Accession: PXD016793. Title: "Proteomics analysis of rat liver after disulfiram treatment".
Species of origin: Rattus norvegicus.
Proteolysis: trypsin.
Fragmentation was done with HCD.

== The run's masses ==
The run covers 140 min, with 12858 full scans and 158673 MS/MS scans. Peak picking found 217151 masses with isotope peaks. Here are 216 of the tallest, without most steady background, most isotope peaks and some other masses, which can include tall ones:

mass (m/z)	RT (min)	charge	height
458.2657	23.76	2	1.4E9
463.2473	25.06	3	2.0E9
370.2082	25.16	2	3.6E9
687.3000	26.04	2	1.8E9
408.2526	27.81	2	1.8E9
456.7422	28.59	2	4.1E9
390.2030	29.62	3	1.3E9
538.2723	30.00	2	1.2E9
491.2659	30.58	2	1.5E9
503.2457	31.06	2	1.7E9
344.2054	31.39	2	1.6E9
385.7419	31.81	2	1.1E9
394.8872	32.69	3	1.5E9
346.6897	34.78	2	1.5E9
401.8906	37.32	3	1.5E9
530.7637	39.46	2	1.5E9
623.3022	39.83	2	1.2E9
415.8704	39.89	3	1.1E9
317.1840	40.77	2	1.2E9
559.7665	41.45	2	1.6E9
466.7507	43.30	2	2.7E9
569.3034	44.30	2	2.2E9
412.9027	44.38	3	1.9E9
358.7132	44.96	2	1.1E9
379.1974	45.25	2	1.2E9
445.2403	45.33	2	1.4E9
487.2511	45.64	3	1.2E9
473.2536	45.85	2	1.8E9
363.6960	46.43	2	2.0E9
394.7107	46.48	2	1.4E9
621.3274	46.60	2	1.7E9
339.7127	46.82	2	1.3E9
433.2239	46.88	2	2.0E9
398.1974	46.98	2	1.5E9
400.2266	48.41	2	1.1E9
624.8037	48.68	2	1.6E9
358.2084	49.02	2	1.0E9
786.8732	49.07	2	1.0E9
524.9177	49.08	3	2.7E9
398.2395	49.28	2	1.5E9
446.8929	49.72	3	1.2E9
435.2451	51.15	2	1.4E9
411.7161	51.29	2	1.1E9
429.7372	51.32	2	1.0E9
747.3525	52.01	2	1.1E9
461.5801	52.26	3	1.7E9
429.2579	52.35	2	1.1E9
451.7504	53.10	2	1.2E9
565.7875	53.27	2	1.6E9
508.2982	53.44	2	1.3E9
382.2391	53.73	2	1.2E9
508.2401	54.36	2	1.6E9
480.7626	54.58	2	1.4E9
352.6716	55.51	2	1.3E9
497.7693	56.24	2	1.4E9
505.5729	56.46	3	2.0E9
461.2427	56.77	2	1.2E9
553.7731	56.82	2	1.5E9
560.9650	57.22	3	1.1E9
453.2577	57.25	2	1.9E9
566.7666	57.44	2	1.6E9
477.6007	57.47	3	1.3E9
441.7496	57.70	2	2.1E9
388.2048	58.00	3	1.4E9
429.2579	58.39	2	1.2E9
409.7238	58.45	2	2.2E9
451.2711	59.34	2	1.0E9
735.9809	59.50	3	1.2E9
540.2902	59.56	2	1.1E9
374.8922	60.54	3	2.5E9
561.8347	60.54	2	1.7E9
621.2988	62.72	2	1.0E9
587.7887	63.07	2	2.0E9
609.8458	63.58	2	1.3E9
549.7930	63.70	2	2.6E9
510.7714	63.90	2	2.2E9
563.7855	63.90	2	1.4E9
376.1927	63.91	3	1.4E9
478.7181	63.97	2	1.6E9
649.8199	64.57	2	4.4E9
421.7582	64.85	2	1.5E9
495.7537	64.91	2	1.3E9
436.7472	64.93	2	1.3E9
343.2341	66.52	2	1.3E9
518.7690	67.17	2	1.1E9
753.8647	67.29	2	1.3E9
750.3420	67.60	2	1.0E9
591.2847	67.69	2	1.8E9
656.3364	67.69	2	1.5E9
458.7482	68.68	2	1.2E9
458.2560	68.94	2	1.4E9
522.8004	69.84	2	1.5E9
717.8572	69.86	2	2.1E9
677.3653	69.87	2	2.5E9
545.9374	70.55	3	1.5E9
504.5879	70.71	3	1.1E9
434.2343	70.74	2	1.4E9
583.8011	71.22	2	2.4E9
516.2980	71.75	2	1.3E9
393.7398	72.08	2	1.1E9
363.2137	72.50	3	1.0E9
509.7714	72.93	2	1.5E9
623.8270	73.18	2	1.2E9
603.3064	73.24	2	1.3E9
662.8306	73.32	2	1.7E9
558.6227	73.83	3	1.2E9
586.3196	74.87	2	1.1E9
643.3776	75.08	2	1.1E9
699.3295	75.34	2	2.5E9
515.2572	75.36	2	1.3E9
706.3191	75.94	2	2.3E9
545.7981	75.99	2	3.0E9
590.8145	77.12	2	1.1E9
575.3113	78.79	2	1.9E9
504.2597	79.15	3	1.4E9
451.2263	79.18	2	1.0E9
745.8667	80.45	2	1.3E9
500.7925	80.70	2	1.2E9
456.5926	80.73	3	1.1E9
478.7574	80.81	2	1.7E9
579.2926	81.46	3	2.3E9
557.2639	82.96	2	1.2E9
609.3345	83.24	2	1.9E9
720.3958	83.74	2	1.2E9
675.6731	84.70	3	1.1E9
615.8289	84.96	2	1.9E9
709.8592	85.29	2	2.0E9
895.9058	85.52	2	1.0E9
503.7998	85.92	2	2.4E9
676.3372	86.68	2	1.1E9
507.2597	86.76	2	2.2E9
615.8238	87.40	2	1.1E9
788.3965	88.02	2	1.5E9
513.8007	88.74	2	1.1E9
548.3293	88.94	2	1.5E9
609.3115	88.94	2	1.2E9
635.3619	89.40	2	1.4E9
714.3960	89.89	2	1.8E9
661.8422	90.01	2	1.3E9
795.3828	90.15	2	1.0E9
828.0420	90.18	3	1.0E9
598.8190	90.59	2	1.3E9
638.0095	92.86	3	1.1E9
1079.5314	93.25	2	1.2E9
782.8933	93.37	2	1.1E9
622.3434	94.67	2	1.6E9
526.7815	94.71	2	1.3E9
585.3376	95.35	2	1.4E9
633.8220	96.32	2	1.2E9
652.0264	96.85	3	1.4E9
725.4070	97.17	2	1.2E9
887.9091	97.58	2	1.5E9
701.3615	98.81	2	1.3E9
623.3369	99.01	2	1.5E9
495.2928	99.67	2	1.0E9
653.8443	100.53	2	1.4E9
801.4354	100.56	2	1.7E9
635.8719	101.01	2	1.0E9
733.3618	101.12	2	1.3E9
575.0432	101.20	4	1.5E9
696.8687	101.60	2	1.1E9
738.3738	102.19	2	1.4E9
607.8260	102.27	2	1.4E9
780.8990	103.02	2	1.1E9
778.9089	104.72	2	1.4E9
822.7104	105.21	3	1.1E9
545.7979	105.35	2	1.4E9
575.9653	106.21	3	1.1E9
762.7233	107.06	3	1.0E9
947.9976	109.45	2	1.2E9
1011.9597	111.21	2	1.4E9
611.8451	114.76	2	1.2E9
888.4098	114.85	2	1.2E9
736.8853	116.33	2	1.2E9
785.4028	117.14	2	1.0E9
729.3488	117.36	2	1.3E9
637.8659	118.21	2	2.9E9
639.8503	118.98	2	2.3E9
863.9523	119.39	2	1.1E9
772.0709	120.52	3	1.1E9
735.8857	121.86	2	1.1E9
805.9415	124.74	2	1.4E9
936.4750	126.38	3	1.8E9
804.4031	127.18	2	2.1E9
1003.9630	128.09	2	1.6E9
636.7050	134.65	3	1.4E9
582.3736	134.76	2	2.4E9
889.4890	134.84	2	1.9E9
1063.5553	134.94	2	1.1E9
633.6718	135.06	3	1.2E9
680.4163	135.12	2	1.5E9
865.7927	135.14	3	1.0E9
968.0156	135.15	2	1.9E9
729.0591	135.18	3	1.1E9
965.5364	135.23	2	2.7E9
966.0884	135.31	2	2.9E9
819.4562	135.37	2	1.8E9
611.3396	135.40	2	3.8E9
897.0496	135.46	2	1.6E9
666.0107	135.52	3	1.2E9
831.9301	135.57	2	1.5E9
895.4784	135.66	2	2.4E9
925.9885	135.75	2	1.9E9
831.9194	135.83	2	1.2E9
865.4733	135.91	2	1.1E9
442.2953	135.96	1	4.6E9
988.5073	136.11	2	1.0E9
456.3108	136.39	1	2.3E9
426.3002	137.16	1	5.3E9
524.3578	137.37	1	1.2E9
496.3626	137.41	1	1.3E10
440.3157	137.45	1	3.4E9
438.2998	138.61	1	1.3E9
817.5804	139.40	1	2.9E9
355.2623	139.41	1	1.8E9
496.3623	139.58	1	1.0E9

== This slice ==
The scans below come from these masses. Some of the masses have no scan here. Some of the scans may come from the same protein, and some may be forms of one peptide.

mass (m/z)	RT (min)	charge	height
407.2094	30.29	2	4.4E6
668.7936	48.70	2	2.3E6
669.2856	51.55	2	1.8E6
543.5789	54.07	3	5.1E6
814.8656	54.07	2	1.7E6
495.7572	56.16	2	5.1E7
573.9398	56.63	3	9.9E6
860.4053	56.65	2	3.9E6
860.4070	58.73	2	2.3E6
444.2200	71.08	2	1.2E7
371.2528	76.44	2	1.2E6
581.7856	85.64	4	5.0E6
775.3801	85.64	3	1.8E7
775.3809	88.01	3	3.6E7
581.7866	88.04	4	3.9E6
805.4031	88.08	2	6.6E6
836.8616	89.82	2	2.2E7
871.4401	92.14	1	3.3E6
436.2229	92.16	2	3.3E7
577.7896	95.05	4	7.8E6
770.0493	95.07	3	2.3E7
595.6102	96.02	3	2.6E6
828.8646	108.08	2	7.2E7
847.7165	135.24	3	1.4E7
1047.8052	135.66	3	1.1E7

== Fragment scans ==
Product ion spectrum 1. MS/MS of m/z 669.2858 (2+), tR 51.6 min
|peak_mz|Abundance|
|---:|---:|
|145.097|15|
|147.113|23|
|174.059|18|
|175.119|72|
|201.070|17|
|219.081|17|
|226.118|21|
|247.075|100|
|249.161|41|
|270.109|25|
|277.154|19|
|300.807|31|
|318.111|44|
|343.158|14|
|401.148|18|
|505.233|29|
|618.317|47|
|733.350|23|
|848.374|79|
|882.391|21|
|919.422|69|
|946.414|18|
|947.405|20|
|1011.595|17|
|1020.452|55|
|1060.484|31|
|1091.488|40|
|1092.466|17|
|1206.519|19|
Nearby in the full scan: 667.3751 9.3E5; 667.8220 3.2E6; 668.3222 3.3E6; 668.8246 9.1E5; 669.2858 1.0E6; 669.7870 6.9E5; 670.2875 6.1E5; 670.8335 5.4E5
Proposed sequence: MDATAN(+0.98)DITNDR
Assignment confidence: 99%
Source protein: Protein disulfide-isomerase A4 (Pdia4, P38659)
Fragment ions:
175.119: y1
505.233: y4
618.317: y5
733.350: y6
848.374: y7
919.422: y8
1020.452: y9
1091.488: y10
1206.519: y11
247.075: b2
318.111: b3
401.148: b4-H2O
219.081: a2

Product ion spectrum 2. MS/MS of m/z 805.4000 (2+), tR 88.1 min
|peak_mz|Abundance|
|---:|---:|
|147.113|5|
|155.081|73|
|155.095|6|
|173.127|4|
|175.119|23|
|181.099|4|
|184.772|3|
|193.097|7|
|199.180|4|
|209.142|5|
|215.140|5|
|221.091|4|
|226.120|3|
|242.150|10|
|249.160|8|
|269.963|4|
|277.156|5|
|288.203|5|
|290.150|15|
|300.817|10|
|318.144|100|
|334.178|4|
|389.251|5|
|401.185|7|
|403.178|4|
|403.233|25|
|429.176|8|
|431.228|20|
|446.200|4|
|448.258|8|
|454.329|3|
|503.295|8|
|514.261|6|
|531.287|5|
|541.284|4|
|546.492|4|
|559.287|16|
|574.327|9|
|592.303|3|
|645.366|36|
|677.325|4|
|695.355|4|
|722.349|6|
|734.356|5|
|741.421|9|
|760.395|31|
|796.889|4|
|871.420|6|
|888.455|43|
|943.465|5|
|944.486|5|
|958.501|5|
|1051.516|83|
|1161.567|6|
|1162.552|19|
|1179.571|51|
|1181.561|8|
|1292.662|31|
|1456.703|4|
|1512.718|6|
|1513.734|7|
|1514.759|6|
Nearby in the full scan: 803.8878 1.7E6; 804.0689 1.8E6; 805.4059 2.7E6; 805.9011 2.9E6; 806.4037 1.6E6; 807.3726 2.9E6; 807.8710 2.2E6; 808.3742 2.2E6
Proposed sequence: PGYLQYQDAANTLR
Assignment confidence: 99%
Source protein: Protein disulfide-isomerase A4 (Pdia4, P38659)
Fragment ions:
175.119: y1
288.203: y2
389.251: y3
503.295: y4
574.327: y5
645.366: y6
760.395: y7
888.455: y8
1051.516: y9
1179.571: y10
1292.662: y11
155.081: b2
318.144: b3
431.228: b4
559.287: b5
722.349: b6
871.420: y8-NH3
1161.567: y10-H2O
1162.552: y10-NH3
290.150: a3
403.233: a4
796.889: precursor-NH3^2
193.097: internal GY-CO
215.140: internal TL
221.091: internal GY
242.150: internal LQ
249.160: internal YL-CO
277.156: internal YL
334.178: internal GYL

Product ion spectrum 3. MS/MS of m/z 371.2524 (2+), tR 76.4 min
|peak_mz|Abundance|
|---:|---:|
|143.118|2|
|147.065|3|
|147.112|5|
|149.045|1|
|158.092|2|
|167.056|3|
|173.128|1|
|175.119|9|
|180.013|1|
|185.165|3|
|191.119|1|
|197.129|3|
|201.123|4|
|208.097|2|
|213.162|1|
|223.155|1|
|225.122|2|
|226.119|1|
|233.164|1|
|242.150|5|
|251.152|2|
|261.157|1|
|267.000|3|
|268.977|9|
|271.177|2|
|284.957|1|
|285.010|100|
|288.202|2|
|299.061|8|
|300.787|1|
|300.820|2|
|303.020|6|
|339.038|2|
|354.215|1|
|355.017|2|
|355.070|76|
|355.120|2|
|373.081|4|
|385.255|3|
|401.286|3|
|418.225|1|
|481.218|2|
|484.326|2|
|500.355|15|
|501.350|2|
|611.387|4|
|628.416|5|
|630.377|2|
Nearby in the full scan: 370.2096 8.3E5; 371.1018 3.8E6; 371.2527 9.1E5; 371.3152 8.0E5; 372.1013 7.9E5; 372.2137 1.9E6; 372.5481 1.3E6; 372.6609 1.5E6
Proposed sequence: LGAVLLR
Assignment confidence: 95%
Source protein: Polycystin-1 (Pkd1, F1MAD3)
Fragment ions:
175.119: y1
288.202: y2
401.286: y3
500.355: y4
628.416: y6
242.150: b3
158.092: y1-NH3
271.177: y2-NH3
611.387: y6-NH3
143.118: a2

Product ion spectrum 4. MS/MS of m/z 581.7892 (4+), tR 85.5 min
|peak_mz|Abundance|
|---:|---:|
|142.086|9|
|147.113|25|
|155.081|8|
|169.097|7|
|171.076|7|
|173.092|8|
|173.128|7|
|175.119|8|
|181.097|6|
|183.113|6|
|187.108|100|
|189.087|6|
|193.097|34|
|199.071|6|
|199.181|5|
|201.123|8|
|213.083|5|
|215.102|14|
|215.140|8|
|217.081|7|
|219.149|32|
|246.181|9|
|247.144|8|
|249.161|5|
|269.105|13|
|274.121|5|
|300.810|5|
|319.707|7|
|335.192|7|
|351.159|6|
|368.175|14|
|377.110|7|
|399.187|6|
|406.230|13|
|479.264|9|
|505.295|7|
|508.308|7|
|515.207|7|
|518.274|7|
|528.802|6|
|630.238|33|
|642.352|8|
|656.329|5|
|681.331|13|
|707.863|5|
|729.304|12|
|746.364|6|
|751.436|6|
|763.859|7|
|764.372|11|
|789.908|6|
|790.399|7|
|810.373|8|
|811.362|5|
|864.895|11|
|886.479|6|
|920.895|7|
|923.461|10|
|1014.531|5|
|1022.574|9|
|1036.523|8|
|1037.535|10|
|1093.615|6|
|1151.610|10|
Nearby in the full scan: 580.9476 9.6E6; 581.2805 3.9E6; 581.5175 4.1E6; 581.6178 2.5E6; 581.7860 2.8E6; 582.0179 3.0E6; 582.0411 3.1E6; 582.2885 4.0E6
Proposed sequence: MHVM(+15.99)DVQGSTEASAIKDYVVK
Assignment confidence: 99%
Source protein: Protein disulfide-isomerase A4 (Pdia4, P38659)
Fragment ions:
147.113: y1
246.181: y2
173.128: y3^2
508.308: y4
751.436: y6
1022.574: y9
1093.615: y10
269.105: b2
368.175: b3
515.207: b4
630.238: b5
729.304: b6
789.908: y15-NH3^2

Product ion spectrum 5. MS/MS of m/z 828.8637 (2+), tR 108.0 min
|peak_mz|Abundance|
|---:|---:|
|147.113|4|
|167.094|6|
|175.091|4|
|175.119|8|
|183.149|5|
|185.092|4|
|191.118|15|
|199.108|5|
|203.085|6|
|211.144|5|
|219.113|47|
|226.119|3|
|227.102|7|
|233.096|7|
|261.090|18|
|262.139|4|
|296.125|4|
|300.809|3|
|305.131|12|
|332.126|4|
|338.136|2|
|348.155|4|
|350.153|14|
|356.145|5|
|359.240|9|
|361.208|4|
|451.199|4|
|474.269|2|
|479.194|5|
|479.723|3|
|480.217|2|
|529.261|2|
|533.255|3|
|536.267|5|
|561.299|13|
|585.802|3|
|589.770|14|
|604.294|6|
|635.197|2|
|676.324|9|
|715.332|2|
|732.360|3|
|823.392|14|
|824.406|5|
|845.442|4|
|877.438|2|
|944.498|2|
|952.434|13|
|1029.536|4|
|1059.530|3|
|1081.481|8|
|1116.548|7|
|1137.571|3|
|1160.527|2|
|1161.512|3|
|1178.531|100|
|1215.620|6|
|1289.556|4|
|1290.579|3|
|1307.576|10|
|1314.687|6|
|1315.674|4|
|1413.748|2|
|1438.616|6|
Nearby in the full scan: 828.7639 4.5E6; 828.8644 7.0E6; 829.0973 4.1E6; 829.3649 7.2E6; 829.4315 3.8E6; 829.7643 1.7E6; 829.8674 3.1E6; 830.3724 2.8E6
Proposed sequence: FAMEPEEFDSDALR
Assignment confidence: 99%
Source protein: a variant or close relative of Protein disulfide-isomerase A4 (Pdia4, P38659)
Fragment ions:
175.119: y1
359.240: y3
474.269: y4
561.299: y5
676.324: y6
823.392: y7
952.434: y8
1081.481: y9
1178.531: y10
589.770: y10^2
1307.576: y11
1438.616: y12
219.113: b2
350.153: b3
479.194: b4
1160.527: y10-H2O
1161.512: y10-NH3
1289.556: y11-H2O
191.118: a2
451.199: a4
175.091: internal AM-CO
199.108: internal EP-CO
203.085: internal AM
227.102: internal EP
233.096: internal ME-CO
261.090: internal ME
332.126: internal AME
338.136: internal EPE-H2O
356.145: internal EPE

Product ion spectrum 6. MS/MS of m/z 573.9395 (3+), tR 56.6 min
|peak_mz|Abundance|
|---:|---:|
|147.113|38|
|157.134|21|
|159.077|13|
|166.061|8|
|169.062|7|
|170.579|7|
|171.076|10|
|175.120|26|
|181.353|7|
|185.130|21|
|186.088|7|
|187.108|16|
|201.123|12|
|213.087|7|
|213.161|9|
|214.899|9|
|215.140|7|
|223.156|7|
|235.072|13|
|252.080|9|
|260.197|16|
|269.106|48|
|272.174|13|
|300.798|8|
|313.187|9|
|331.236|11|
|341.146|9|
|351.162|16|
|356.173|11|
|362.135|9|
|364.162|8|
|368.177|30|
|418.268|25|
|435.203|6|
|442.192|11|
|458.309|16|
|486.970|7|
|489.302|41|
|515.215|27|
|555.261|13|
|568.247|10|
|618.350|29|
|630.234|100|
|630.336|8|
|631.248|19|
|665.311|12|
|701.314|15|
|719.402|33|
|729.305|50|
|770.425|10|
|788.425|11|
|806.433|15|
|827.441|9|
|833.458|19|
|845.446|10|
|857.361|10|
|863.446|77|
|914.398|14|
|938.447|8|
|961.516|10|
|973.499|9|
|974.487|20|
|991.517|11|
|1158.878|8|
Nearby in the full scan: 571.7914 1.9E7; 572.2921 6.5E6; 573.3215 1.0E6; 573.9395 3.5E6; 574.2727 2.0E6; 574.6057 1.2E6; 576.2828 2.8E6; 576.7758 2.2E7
Against scan 4, the neutral mass is about 604.33 Da lighter. Recurring here: scan 4's b2, b3, b4, b5, b6 and y1.
Proposed sequence: MHVM(+15.99)DVQGSTEASAIK
Assignment confidence: 99%
Source protein: Protein disulfide-isomerase A4 (Pdia4, P38659)
Fragment ions:
147.113: y1
260.197: y2
331.236: y3
418.268: y4
489.302: y5
618.350: y6
719.402: y7
806.433: y8
863.446: y9
991.517: y10
269.106: b2
368.177: b3
515.215: b4
630.234: b5
729.305: b6
857.361: b7
914.398: b8
201.123: y4-NH3^2
788.425: y8-H2O
845.446: y9-H2O
973.499: y10-H2O
974.487: y10-NH3
665.311: b6-CH4SO
701.314: a6
157.134: internal AI-CO
159.077: internal AS
185.130: internal AI
186.088: internal QG

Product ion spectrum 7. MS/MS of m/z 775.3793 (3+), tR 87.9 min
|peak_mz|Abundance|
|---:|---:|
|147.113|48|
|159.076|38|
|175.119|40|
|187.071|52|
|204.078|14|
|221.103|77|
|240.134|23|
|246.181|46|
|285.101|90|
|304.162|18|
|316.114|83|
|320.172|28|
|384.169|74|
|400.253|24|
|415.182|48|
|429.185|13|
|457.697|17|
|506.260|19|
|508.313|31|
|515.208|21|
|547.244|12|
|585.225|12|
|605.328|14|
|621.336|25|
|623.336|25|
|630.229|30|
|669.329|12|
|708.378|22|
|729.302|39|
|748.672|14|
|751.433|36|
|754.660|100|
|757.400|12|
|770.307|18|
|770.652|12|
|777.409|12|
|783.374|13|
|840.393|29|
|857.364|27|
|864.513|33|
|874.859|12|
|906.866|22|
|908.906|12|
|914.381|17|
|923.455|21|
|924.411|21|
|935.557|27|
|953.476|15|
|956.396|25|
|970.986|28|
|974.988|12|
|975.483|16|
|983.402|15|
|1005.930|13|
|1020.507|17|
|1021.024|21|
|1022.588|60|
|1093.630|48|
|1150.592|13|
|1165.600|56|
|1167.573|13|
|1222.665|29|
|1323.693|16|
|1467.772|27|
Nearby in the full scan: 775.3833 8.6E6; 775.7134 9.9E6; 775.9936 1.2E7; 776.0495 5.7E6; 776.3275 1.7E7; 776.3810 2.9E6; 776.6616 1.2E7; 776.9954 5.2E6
The same neutral mass as scan 4, at another charge, but 2 min later. A modification may sit on another residue here, which would move the fragments between the two sites. Recurring here: that scan's b5, b6, y1, y2, y4, y6, y9 and y10.
Proposed sequence: M(+15.99)HVMDVQGSTEASAIKDYVVK
Assignment confidence: 99%
Source protein: Protein disulfide-isomerase A4 (Pdia4, P38659)
Fragment ions:
147.113: y1
246.181: y2
508.313: y4
623.336: y5
751.433: y6
864.513: y7
935.557: y8
1022.588: y9
1093.630: y10
1222.665: y11
1323.693: y12
1467.772: y14
970.986: y18^2
1020.507: y19^2
285.101: b2
384.169: b3
515.208: b4
630.229: b5
729.302: b6
857.364: b7
429.185: b7^2
914.381: b8
457.697: b8^2
908.906: b17^2
605.328: y5-H2O
221.103: b2-CH4SO
320.172: b3-CH4SO
983.402: b9-H2O
159.076: internal AS
400.253: internal SAIK
506.260: internal KDYV
Likely interfering peptide: KTFPTVNPTTGEVIGHVAEGDR [z=3] - y1 175.119, y5 547.244, y7 783.374, y8 840.393, y9 953.476

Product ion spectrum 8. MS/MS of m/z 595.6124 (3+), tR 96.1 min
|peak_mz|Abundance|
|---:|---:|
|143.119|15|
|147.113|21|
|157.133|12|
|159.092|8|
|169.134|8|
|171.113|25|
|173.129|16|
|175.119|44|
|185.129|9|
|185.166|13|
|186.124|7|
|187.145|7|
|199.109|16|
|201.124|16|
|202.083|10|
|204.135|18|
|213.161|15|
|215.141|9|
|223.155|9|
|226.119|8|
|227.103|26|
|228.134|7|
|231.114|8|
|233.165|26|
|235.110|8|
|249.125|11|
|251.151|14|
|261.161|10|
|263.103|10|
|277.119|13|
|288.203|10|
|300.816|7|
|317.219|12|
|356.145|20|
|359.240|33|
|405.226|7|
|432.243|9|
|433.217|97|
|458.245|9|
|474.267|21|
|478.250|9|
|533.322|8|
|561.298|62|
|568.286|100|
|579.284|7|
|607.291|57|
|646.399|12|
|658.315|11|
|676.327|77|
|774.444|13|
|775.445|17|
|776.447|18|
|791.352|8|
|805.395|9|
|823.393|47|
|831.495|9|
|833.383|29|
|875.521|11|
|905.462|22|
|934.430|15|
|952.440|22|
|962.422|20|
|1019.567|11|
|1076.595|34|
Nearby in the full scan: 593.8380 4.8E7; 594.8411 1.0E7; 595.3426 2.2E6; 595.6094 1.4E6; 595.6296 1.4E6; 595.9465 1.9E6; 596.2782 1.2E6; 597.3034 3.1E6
Relative to scan 5, this peptide measures about 128.10 Da heavier. Shared peaks include that scan's y1, y3, y4, y5, y6, y7 and y8. Shifted by that mass: that scan's b3 to 478.250 (b4 here), b4 to 607.291 (b5 here).
Proposed sequence: KFAMEPEEFDSDALR
Assignment confidence: 99%
Source protein: a variant or close relative of Protein disulfide-isomerase A4 (Pdia4, P38659)
Fragment ions:
175.119: y1
288.203: y2
359.240: y3
474.267: y4
561.298: y5
676.327: y6
823.393: y7
952.440: y8
478.250: b4
607.291: b5
833.383: b7
962.422: b8
658.315: y6-H2O
805.395: y7-H2O
934.430: y8-H2O
231.114: b4-NH3^2
356.145: internal EPE

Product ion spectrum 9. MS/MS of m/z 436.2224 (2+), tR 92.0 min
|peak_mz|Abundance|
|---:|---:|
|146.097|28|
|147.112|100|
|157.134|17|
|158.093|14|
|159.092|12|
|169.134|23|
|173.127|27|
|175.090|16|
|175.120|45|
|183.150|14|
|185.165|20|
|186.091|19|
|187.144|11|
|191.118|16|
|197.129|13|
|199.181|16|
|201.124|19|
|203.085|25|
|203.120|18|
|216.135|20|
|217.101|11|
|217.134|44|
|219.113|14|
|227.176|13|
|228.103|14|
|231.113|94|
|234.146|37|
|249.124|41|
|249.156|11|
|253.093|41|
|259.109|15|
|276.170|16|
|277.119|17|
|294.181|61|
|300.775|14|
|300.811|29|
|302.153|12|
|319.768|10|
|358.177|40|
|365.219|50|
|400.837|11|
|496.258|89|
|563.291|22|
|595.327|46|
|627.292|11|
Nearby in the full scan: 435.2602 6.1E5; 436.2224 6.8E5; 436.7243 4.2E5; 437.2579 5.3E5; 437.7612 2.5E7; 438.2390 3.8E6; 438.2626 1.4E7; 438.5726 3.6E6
Proposed sequence: EFVMAFK
Assignment confidence: 99%
Source protein: Protein disulfide-isomerase A4 (Pdia4, P38659)
Fragment ions:
147.112: y1
294.181: y2
365.219: y3
496.258: y4
595.327: y5
277.119: b2
276.170: y2-H2O
259.109: b2-H2O
358.177: b3-H2O
249.124: a2
302.153: internal VMA

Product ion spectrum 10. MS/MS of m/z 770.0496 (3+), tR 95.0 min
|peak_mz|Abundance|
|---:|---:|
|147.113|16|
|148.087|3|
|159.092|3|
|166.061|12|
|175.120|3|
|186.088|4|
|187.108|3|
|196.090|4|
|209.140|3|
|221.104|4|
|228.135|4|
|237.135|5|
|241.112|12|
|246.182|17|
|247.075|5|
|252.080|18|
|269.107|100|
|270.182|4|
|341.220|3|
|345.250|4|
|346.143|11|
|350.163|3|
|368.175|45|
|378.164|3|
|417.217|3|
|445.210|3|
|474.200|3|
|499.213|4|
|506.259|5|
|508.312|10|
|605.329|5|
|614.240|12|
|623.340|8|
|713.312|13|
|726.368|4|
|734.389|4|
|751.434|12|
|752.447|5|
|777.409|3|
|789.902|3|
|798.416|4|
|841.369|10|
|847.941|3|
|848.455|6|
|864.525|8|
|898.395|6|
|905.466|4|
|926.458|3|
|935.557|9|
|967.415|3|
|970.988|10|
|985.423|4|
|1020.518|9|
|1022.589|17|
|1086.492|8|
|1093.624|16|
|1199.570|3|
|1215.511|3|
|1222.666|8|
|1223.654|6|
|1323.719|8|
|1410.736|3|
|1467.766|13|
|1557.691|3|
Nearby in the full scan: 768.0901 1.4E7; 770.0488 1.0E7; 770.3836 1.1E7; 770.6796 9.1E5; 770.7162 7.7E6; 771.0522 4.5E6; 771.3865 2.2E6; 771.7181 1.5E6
Against scan 7, the neutral mass is about 15.99 Da lighter. The peaks in common include scan 7's y8, y9, y10, y11, y12, y14, y18^2 and y19^2. Moved by the same mass: that scan's b2 to 269.107, b3 to 368.175, b4 to 499.213, b5 to 614.240, b6 to 713.312.
Proposed sequence: MHVMDVQGSTEASAIKDYVVK
Assignment confidence: 99%
Source protein: Protein disulfide-isomerase A4 (Pdia4, P38659)
Fragment ions:
147.113: y1
246.182: y2
345.250: y3
508.312: y4
623.340: y5
751.434: y6
864.525: y7
935.557: y8
1022.589: y9
1093.624: y10
1222.666: y11
1323.719: y12
1410.736: y13
1467.766: y14
734.389: y14^2
798.416: y15^2
905.466: y17^2
970.988: y18^2
1020.518: y19^2
726.368: y20^3
269.107: b2
368.175: b3
499.213: b4
614.240: b5
713.312: b6
841.369: b7
898.395: b8
985.423: b9
1215.511: b11
1557.691: b15
605.329: y5-H2O
789.902: y15-NH3^2
350.163: b3-H2O
967.415: b9-H2O
241.112: a2
186.088: internal QG
209.140: internal HV-CO
228.135: internal VQ
237.135: internal HV
247.075: internal MD
346.143: internal VMD
378.164: internal DYV
445.210: internal VMDV
474.200: internal MDVQ
506.259: internal KDYV

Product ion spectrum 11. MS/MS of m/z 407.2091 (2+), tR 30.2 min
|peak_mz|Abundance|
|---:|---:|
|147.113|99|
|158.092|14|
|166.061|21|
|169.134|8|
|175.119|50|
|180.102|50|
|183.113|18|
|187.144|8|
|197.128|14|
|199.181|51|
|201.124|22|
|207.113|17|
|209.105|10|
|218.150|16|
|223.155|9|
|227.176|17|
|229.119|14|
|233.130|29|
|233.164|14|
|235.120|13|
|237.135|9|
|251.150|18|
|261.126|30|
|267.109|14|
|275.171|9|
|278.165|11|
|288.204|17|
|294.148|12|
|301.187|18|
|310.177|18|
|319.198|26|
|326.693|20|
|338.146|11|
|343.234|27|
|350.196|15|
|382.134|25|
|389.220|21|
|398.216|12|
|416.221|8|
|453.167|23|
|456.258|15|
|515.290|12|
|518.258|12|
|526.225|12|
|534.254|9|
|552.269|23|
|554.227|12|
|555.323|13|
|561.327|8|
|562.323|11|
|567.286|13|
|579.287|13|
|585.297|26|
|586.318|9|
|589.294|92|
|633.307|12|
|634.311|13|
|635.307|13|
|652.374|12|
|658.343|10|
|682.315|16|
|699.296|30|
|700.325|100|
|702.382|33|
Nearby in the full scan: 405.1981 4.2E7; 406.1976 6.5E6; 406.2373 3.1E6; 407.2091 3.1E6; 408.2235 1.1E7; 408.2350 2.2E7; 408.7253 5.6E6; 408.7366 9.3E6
Proposed sequence: IDEHATK
Assignment confidence: 98%
Source protein: Protein disulfide-isomerase A4 (Pdia4, P38659)
Fragment ions:
147.113: y1
319.198: y3
456.258: y4
585.297: y5
700.325: y6
229.119: b2
301.187: y3-H2O
567.286: y5-H2O
682.315: y6-H2O
201.124: a2
338.146: internal EHA
382.134: internal DEH

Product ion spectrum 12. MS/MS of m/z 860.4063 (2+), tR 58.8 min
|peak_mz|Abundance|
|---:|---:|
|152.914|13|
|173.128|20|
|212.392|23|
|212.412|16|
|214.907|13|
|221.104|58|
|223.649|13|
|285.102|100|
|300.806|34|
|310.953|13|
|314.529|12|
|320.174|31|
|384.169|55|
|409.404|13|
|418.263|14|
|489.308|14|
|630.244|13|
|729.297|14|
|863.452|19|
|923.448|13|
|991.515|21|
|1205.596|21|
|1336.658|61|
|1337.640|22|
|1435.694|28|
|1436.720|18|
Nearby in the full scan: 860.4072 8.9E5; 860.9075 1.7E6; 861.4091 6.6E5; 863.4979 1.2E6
The same neutral mass as scan 6, at another charge, but 2 min later. A modification may sit on another residue here, which would move the fragments between the two sites. Shared peaks include that scan's b5, b6, y4, y5, y9 and y10.
Proposed sequence: M(+15.99)HVMDVQGSTEASAIK
Assignment confidence: 99%
Source protein: Protein disulfide-isomerase A4 (Pdia4, P38659)
Fragment ions:
418.263: y4
489.308: y5
863.452: y9
991.515: y10
1205.596: y12
1336.658: y13
1435.694: y14
285.102: b2
384.169: b3
630.244: b5
729.297: b6
221.104: b2-CH4SO
320.174: b3-CH4SO

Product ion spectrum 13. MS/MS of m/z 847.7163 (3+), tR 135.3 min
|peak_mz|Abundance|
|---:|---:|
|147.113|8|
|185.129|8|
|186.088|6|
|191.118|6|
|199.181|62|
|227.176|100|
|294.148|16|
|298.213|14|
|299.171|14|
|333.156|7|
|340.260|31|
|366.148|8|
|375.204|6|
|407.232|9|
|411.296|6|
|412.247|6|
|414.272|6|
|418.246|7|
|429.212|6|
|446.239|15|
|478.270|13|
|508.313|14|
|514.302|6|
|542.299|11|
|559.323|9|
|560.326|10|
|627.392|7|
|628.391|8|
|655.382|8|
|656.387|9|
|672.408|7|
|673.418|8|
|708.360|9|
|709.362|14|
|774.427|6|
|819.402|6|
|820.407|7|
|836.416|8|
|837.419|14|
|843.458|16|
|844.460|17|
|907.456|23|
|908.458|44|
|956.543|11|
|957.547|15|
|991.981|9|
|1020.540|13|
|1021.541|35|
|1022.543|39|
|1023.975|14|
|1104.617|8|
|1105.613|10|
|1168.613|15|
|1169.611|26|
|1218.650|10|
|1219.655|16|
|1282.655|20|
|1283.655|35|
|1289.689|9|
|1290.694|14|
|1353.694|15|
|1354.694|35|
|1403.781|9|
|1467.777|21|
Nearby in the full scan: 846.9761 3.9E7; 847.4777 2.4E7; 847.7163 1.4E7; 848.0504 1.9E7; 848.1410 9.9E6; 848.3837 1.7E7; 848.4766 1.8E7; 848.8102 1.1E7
Proposed sequence: FAM(+15.99)EPEEFDSDALREFVM(+15.99)AFK
Assignment confidence: 60%
Other contenders: something else - 40%
Source protein: a variant or close relative of Protein disulfide-isomerase A4 (Pdia4, P38659), if the peptide is right
Fragment ions:
147.113: y1
1023.975: y17^2
366.148: b3
837.419: y14-H2O^2
991.981: y17-CH4SO^2
191.118: a2

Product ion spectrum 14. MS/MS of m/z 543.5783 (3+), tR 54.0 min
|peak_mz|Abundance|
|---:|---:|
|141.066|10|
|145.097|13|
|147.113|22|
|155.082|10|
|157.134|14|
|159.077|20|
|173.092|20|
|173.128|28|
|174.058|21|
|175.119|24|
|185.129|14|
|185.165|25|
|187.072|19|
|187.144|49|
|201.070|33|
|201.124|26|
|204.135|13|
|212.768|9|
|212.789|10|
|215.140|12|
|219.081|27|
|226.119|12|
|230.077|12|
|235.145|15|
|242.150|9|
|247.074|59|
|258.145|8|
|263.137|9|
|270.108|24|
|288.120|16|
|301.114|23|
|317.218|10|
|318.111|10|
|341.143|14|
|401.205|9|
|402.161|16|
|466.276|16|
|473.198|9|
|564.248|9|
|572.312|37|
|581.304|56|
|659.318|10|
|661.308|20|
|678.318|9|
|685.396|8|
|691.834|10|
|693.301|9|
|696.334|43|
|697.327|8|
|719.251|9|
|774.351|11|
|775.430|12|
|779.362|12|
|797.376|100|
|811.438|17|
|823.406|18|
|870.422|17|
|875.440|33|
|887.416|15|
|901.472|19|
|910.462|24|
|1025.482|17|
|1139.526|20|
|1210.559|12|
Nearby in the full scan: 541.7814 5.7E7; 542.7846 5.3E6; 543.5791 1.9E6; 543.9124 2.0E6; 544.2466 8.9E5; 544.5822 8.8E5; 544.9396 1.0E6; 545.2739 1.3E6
Compared with scan 1, the neutral mass is about 291.16 Da heavier. The peaks in common include scan 1's b2 and b3. Moved by the same mass: scan 1's y1 to 466.276 (y3 here), y7 to 1139.526 (y9 here), y8 to 1210.559 (y10 here).
Proposed sequence: MDATANDITN(+0.98)DRYK
Assignment confidence: 99%
Source protein: Protein disulfide-isomerase A4 (Pdia4, P38659)
Fragment ions:
147.113: y1
466.276: y3
581.304: y4
696.334: y5
797.376: y6
910.462: y7
1025.482: y8
1139.526: y9
1210.559: y10
691.834: y12^2
247.074: b2
318.111: b3
678.318: y5-H2O
779.362: y6-H2O
219.081: a2
270.108: internal DAT-H2O
288.120: internal DAT
301.114: internal AND
402.161: internal TAND

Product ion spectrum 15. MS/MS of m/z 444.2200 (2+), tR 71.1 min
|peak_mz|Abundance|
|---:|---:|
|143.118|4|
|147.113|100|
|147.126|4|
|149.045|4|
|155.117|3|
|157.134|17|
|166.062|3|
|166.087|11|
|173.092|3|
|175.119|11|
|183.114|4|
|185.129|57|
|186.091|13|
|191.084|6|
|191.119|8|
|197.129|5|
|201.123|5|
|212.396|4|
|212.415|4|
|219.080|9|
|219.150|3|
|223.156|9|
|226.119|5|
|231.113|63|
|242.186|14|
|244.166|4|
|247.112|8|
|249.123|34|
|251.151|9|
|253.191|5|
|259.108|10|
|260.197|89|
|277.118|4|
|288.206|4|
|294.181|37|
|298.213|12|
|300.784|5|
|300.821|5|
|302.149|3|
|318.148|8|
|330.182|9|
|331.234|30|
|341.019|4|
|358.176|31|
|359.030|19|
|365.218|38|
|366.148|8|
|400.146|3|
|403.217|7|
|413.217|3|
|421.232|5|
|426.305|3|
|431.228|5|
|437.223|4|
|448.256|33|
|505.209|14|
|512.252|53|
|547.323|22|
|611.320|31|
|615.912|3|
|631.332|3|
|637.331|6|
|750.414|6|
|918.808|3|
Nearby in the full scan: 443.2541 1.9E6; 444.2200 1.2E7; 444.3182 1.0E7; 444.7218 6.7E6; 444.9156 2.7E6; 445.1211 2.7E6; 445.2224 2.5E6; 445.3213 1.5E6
Against scan 9, the neutral mass is about 16.00 Da heavier. Shared peaks include scan 9's b2, y1, y2 and y3. Moved by the same mass: that scan's y4 to 512.252, y5 to 611.320.
Proposed sequence: EFVM(+15.99)AFK
Assignment confidence: 99%
Source protein: Protein disulfide-isomerase A4 (Pdia4, P38659)
Fragment ions:
147.113: y1
294.181: y2
365.218: y3
512.252: y4
611.320: y5
277.118: b2
448.256: y4-CH4SO
547.323: y5-CH4SO
259.108: b2-H2O
358.176: b3-H2O
505.209: b4-H2O
249.123: a2
318.148: internal VM(+15.99)A
366.148: internal M(+15.99)AF

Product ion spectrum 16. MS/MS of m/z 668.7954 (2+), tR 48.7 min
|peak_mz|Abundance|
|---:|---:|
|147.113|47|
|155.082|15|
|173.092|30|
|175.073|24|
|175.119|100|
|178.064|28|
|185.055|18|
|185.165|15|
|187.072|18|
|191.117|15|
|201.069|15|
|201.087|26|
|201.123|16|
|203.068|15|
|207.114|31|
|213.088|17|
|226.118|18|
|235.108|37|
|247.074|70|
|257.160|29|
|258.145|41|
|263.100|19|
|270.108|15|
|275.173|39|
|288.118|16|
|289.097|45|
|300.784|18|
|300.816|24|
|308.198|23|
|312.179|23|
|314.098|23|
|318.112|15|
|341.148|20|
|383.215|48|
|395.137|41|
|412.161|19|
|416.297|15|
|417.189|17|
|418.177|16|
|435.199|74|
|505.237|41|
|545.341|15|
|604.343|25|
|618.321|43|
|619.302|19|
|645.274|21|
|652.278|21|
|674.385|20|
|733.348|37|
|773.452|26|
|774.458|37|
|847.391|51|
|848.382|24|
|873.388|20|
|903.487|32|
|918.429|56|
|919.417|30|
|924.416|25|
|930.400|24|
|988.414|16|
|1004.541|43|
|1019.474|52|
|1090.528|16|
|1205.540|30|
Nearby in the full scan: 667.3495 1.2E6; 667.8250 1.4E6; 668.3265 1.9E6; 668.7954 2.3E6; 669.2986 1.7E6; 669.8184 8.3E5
Against scan 1, this peptide measures about 0.98 Da lighter. Recurring here: that scan's b2, b3, y1, y4, y5 and y6. Moved by the same mass: that scan's y7 to 847.391, y8 to 918.429, y9 to 1019.474, y11 to 1205.540.
Proposed sequence: MDATANDITNDR
Assignment confidence: 99%
Source protein: Protein disulfide-isomerase A4 (Pdia4, P38659)
Fragment ions:
175.119: y1
505.237: y4
618.321: y5
733.348: y6
847.391: y7
918.429: y8
1019.474: y9
1205.540: y11
247.074: b2
318.112: b3
270.108: internal DAT-H2O
288.118: internal DAT
Likely interfering peptide: DSETEVEELRK [z=2] - y1 147.113, b2 203.068, y3 416.297, y4 545.341, y5 674.385, y6 773.452

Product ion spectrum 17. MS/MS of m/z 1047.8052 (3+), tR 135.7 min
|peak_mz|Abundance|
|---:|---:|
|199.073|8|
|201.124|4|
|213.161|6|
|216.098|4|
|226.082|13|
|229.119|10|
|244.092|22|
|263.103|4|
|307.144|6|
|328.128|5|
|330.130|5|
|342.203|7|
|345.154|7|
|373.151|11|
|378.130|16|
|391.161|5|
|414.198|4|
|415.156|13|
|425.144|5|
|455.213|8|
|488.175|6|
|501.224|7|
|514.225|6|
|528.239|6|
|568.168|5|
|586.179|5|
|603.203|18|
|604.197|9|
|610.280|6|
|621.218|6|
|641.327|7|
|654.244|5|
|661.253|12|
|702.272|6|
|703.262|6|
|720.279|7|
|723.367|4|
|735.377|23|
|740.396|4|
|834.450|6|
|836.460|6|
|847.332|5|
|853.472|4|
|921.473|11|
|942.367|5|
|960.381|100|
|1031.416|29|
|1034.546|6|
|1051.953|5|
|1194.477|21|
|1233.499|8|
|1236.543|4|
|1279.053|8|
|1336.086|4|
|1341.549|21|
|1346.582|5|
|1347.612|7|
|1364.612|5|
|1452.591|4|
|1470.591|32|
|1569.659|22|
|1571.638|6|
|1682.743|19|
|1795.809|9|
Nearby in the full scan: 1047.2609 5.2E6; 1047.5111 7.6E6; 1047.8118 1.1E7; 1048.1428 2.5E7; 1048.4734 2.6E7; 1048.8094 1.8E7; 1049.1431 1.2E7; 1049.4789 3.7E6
Proposed sequence: ENFDDVVNNADIILVEFYAP(+15.99)WC(+57.02)GHC(+57.02)K
Assignment confidence: 70%
Other contenders: ENFDDVVNNADIILVEFYAPW(+15.99)C(+57.02)GHC(+57.02)K - 20%
Positional isomers that this scan does not fully resolve.
Source protein: Protein disulfide-isomerase A4 (Pdia4, P38659)
Fragment ions for the first candidate:
307.144: y2
501.224: y4
661.253: y5
847.332: y6
960.381: y7
1031.416: y8
1194.477: y9
1341.549: y10
1470.591: y11
1569.659: y12
1682.743: y13
244.092: b2
391.161: b3
621.218: b5
720.279: b6
1233.499: b11
1346.582: b12
1452.591: y11-H2O
226.082: b2-H2O
373.151: b3-H2O
488.175: b4-H2O
603.203: b5-H2O
702.272: b6-H2O
703.262: b6-NH3
216.098: a2
201.124: internal DI-CO
213.161: internal LV
229.119: internal DI
263.103: internal FD
330.130: internal DDV
342.203: internal DII
378.130: internal FDD
414.198: internal NADI
415.156: internal NNAD
654.244: internal P(+15.99)WC(+57.02)GH

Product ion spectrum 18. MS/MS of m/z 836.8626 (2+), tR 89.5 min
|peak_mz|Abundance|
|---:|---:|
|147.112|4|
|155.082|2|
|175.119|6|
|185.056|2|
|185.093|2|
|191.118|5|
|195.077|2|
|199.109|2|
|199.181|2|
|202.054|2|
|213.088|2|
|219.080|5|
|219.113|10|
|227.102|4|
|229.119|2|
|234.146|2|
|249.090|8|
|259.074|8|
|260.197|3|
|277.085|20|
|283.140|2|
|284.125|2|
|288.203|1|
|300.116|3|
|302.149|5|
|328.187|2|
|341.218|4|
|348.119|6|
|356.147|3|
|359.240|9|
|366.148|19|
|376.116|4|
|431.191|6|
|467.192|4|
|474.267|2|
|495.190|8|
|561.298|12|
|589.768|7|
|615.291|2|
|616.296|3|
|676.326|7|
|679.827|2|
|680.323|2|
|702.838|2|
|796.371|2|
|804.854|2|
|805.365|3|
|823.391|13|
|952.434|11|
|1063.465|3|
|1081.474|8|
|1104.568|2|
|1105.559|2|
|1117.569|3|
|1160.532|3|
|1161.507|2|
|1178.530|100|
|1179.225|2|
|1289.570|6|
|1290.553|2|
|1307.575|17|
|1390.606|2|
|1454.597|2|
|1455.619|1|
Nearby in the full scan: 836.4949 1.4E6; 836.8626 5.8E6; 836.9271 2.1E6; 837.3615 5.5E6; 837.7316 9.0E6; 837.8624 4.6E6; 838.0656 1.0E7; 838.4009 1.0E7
Relative to scan 5, the neutral mass is about 16.00 Da heavier. The peaks in common include that scan's y5, y6, y7, y8, y9, y10, y10^2 and y11. Moved by the same mass: scan 5's b3 to 366.148, b4 to 495.190, y12 to 1454.597.
Proposed sequence: FAM(+15.99)EPEEFDSDALR
Assignment confidence: 99%
Source protein: a variant or close relative of Protein disulfide-isomerase A4 (Pdia4, P38659)
Fragment ions:
175.119: y1
288.203: y2
359.240: y3
474.267: y4
561.298: y5
676.326: y6
823.391: y7
952.434: y8
1081.474: y9
1178.530: y10
589.768: y10^2
1307.575: y11
1454.597: y12
219.113: b2
366.148: b3
495.190: b4
1063.465: y9-H2O
1161.507: y10-NH3
1289.570: y11-H2O
1290.553: y11-NH3
1390.606: y12-CH4SO
302.149: b3-CH4SO
431.191: b4-CH4SO
191.118: a2
467.192: a4
199.109: internal EP-CO
219.080: internal AM(+15.99)
227.102: internal EP
249.090: internal M(+15.99)E-CO
259.074: internal M(+15.99)E-H2O
277.085: internal M(+15.99)E
348.119: internal AM(+15.99)E
356.147: internal EPE

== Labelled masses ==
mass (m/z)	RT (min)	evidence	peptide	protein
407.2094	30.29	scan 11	IDEHATK	Pdia4
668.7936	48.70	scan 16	MDATANDITNDR	Pdia4
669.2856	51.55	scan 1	MDATAN(+0.98)DITNDR	Pdia4
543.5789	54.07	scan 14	MDATANDITN(+0.98)DRYK	Pdia4
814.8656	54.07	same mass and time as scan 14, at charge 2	MDATANDITN(+0.98)DRYK	Pdia4
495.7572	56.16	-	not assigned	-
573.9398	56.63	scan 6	MHVM(+15.99)DVQGSTEASAIK	Pdia4
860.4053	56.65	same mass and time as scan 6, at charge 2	MHVM(+15.99)DVQGSTEASAIK	Pdia4
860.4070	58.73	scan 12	M(+15.99)HVMDVQGSTEASAIK	Pdia4
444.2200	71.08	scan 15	EFVM(+15.99)AFK	Pdia4
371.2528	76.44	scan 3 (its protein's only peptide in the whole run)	LGAVLLR	Pkd1 (rests on one peptide)
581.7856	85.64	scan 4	MHVM(+15.99)DVQGSTEASAIKDYVVK	Pdia4
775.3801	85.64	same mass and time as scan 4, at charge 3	MHVM(+15.99)DVQGSTEASAIKDYVVK	Pdia4
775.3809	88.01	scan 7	M(+15.99)HVMDVQGSTEASAIKDYVVK	Pdia4
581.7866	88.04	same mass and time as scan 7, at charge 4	M(+15.99)HVMDVQGSTEASAIKDYVVK	Pdia4
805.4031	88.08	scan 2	PGYLQYQDAANTLR	Pdia4
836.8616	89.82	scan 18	FAM(+15.99)EPEEFDSDALR	a variant or close relative of Pdia4
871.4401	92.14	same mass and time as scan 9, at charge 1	EFVMAFK	Pdia4
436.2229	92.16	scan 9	EFVMAFK	Pdia4
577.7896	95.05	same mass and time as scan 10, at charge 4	MHVMDVQGSTEASAIKDYVVK	Pdia4
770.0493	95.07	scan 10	MHVMDVQGSTEASAIKDYVVK	Pdia4
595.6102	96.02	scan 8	KFAMEPEEFDSDALR	a variant or close relative of Pdia4
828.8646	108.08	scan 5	FAMEPEEFDSDALR	a variant or close relative of Pdia4
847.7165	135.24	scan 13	FAM(+15.99)EPEEFDSDALREFVM(+15.99)AFK (uncertain)	a variant or close relative of Pdia4, if the peptide is right
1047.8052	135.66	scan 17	ENFDDVVNNADIILVEFYAP(+15.99)WC(+57.02)GHC(+57.02)K (site uncertain)	Pdia4

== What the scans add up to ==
- Scans 1, 2, 4, 5, 6, 7, 8, 9, 10, 11, 12, 14, 15, 16, 17 and 18: 10 peptides of Protein disulfide-isomerase A4 (Pdia4, P38659) or of its close relatives. Scan 13 may belong here too.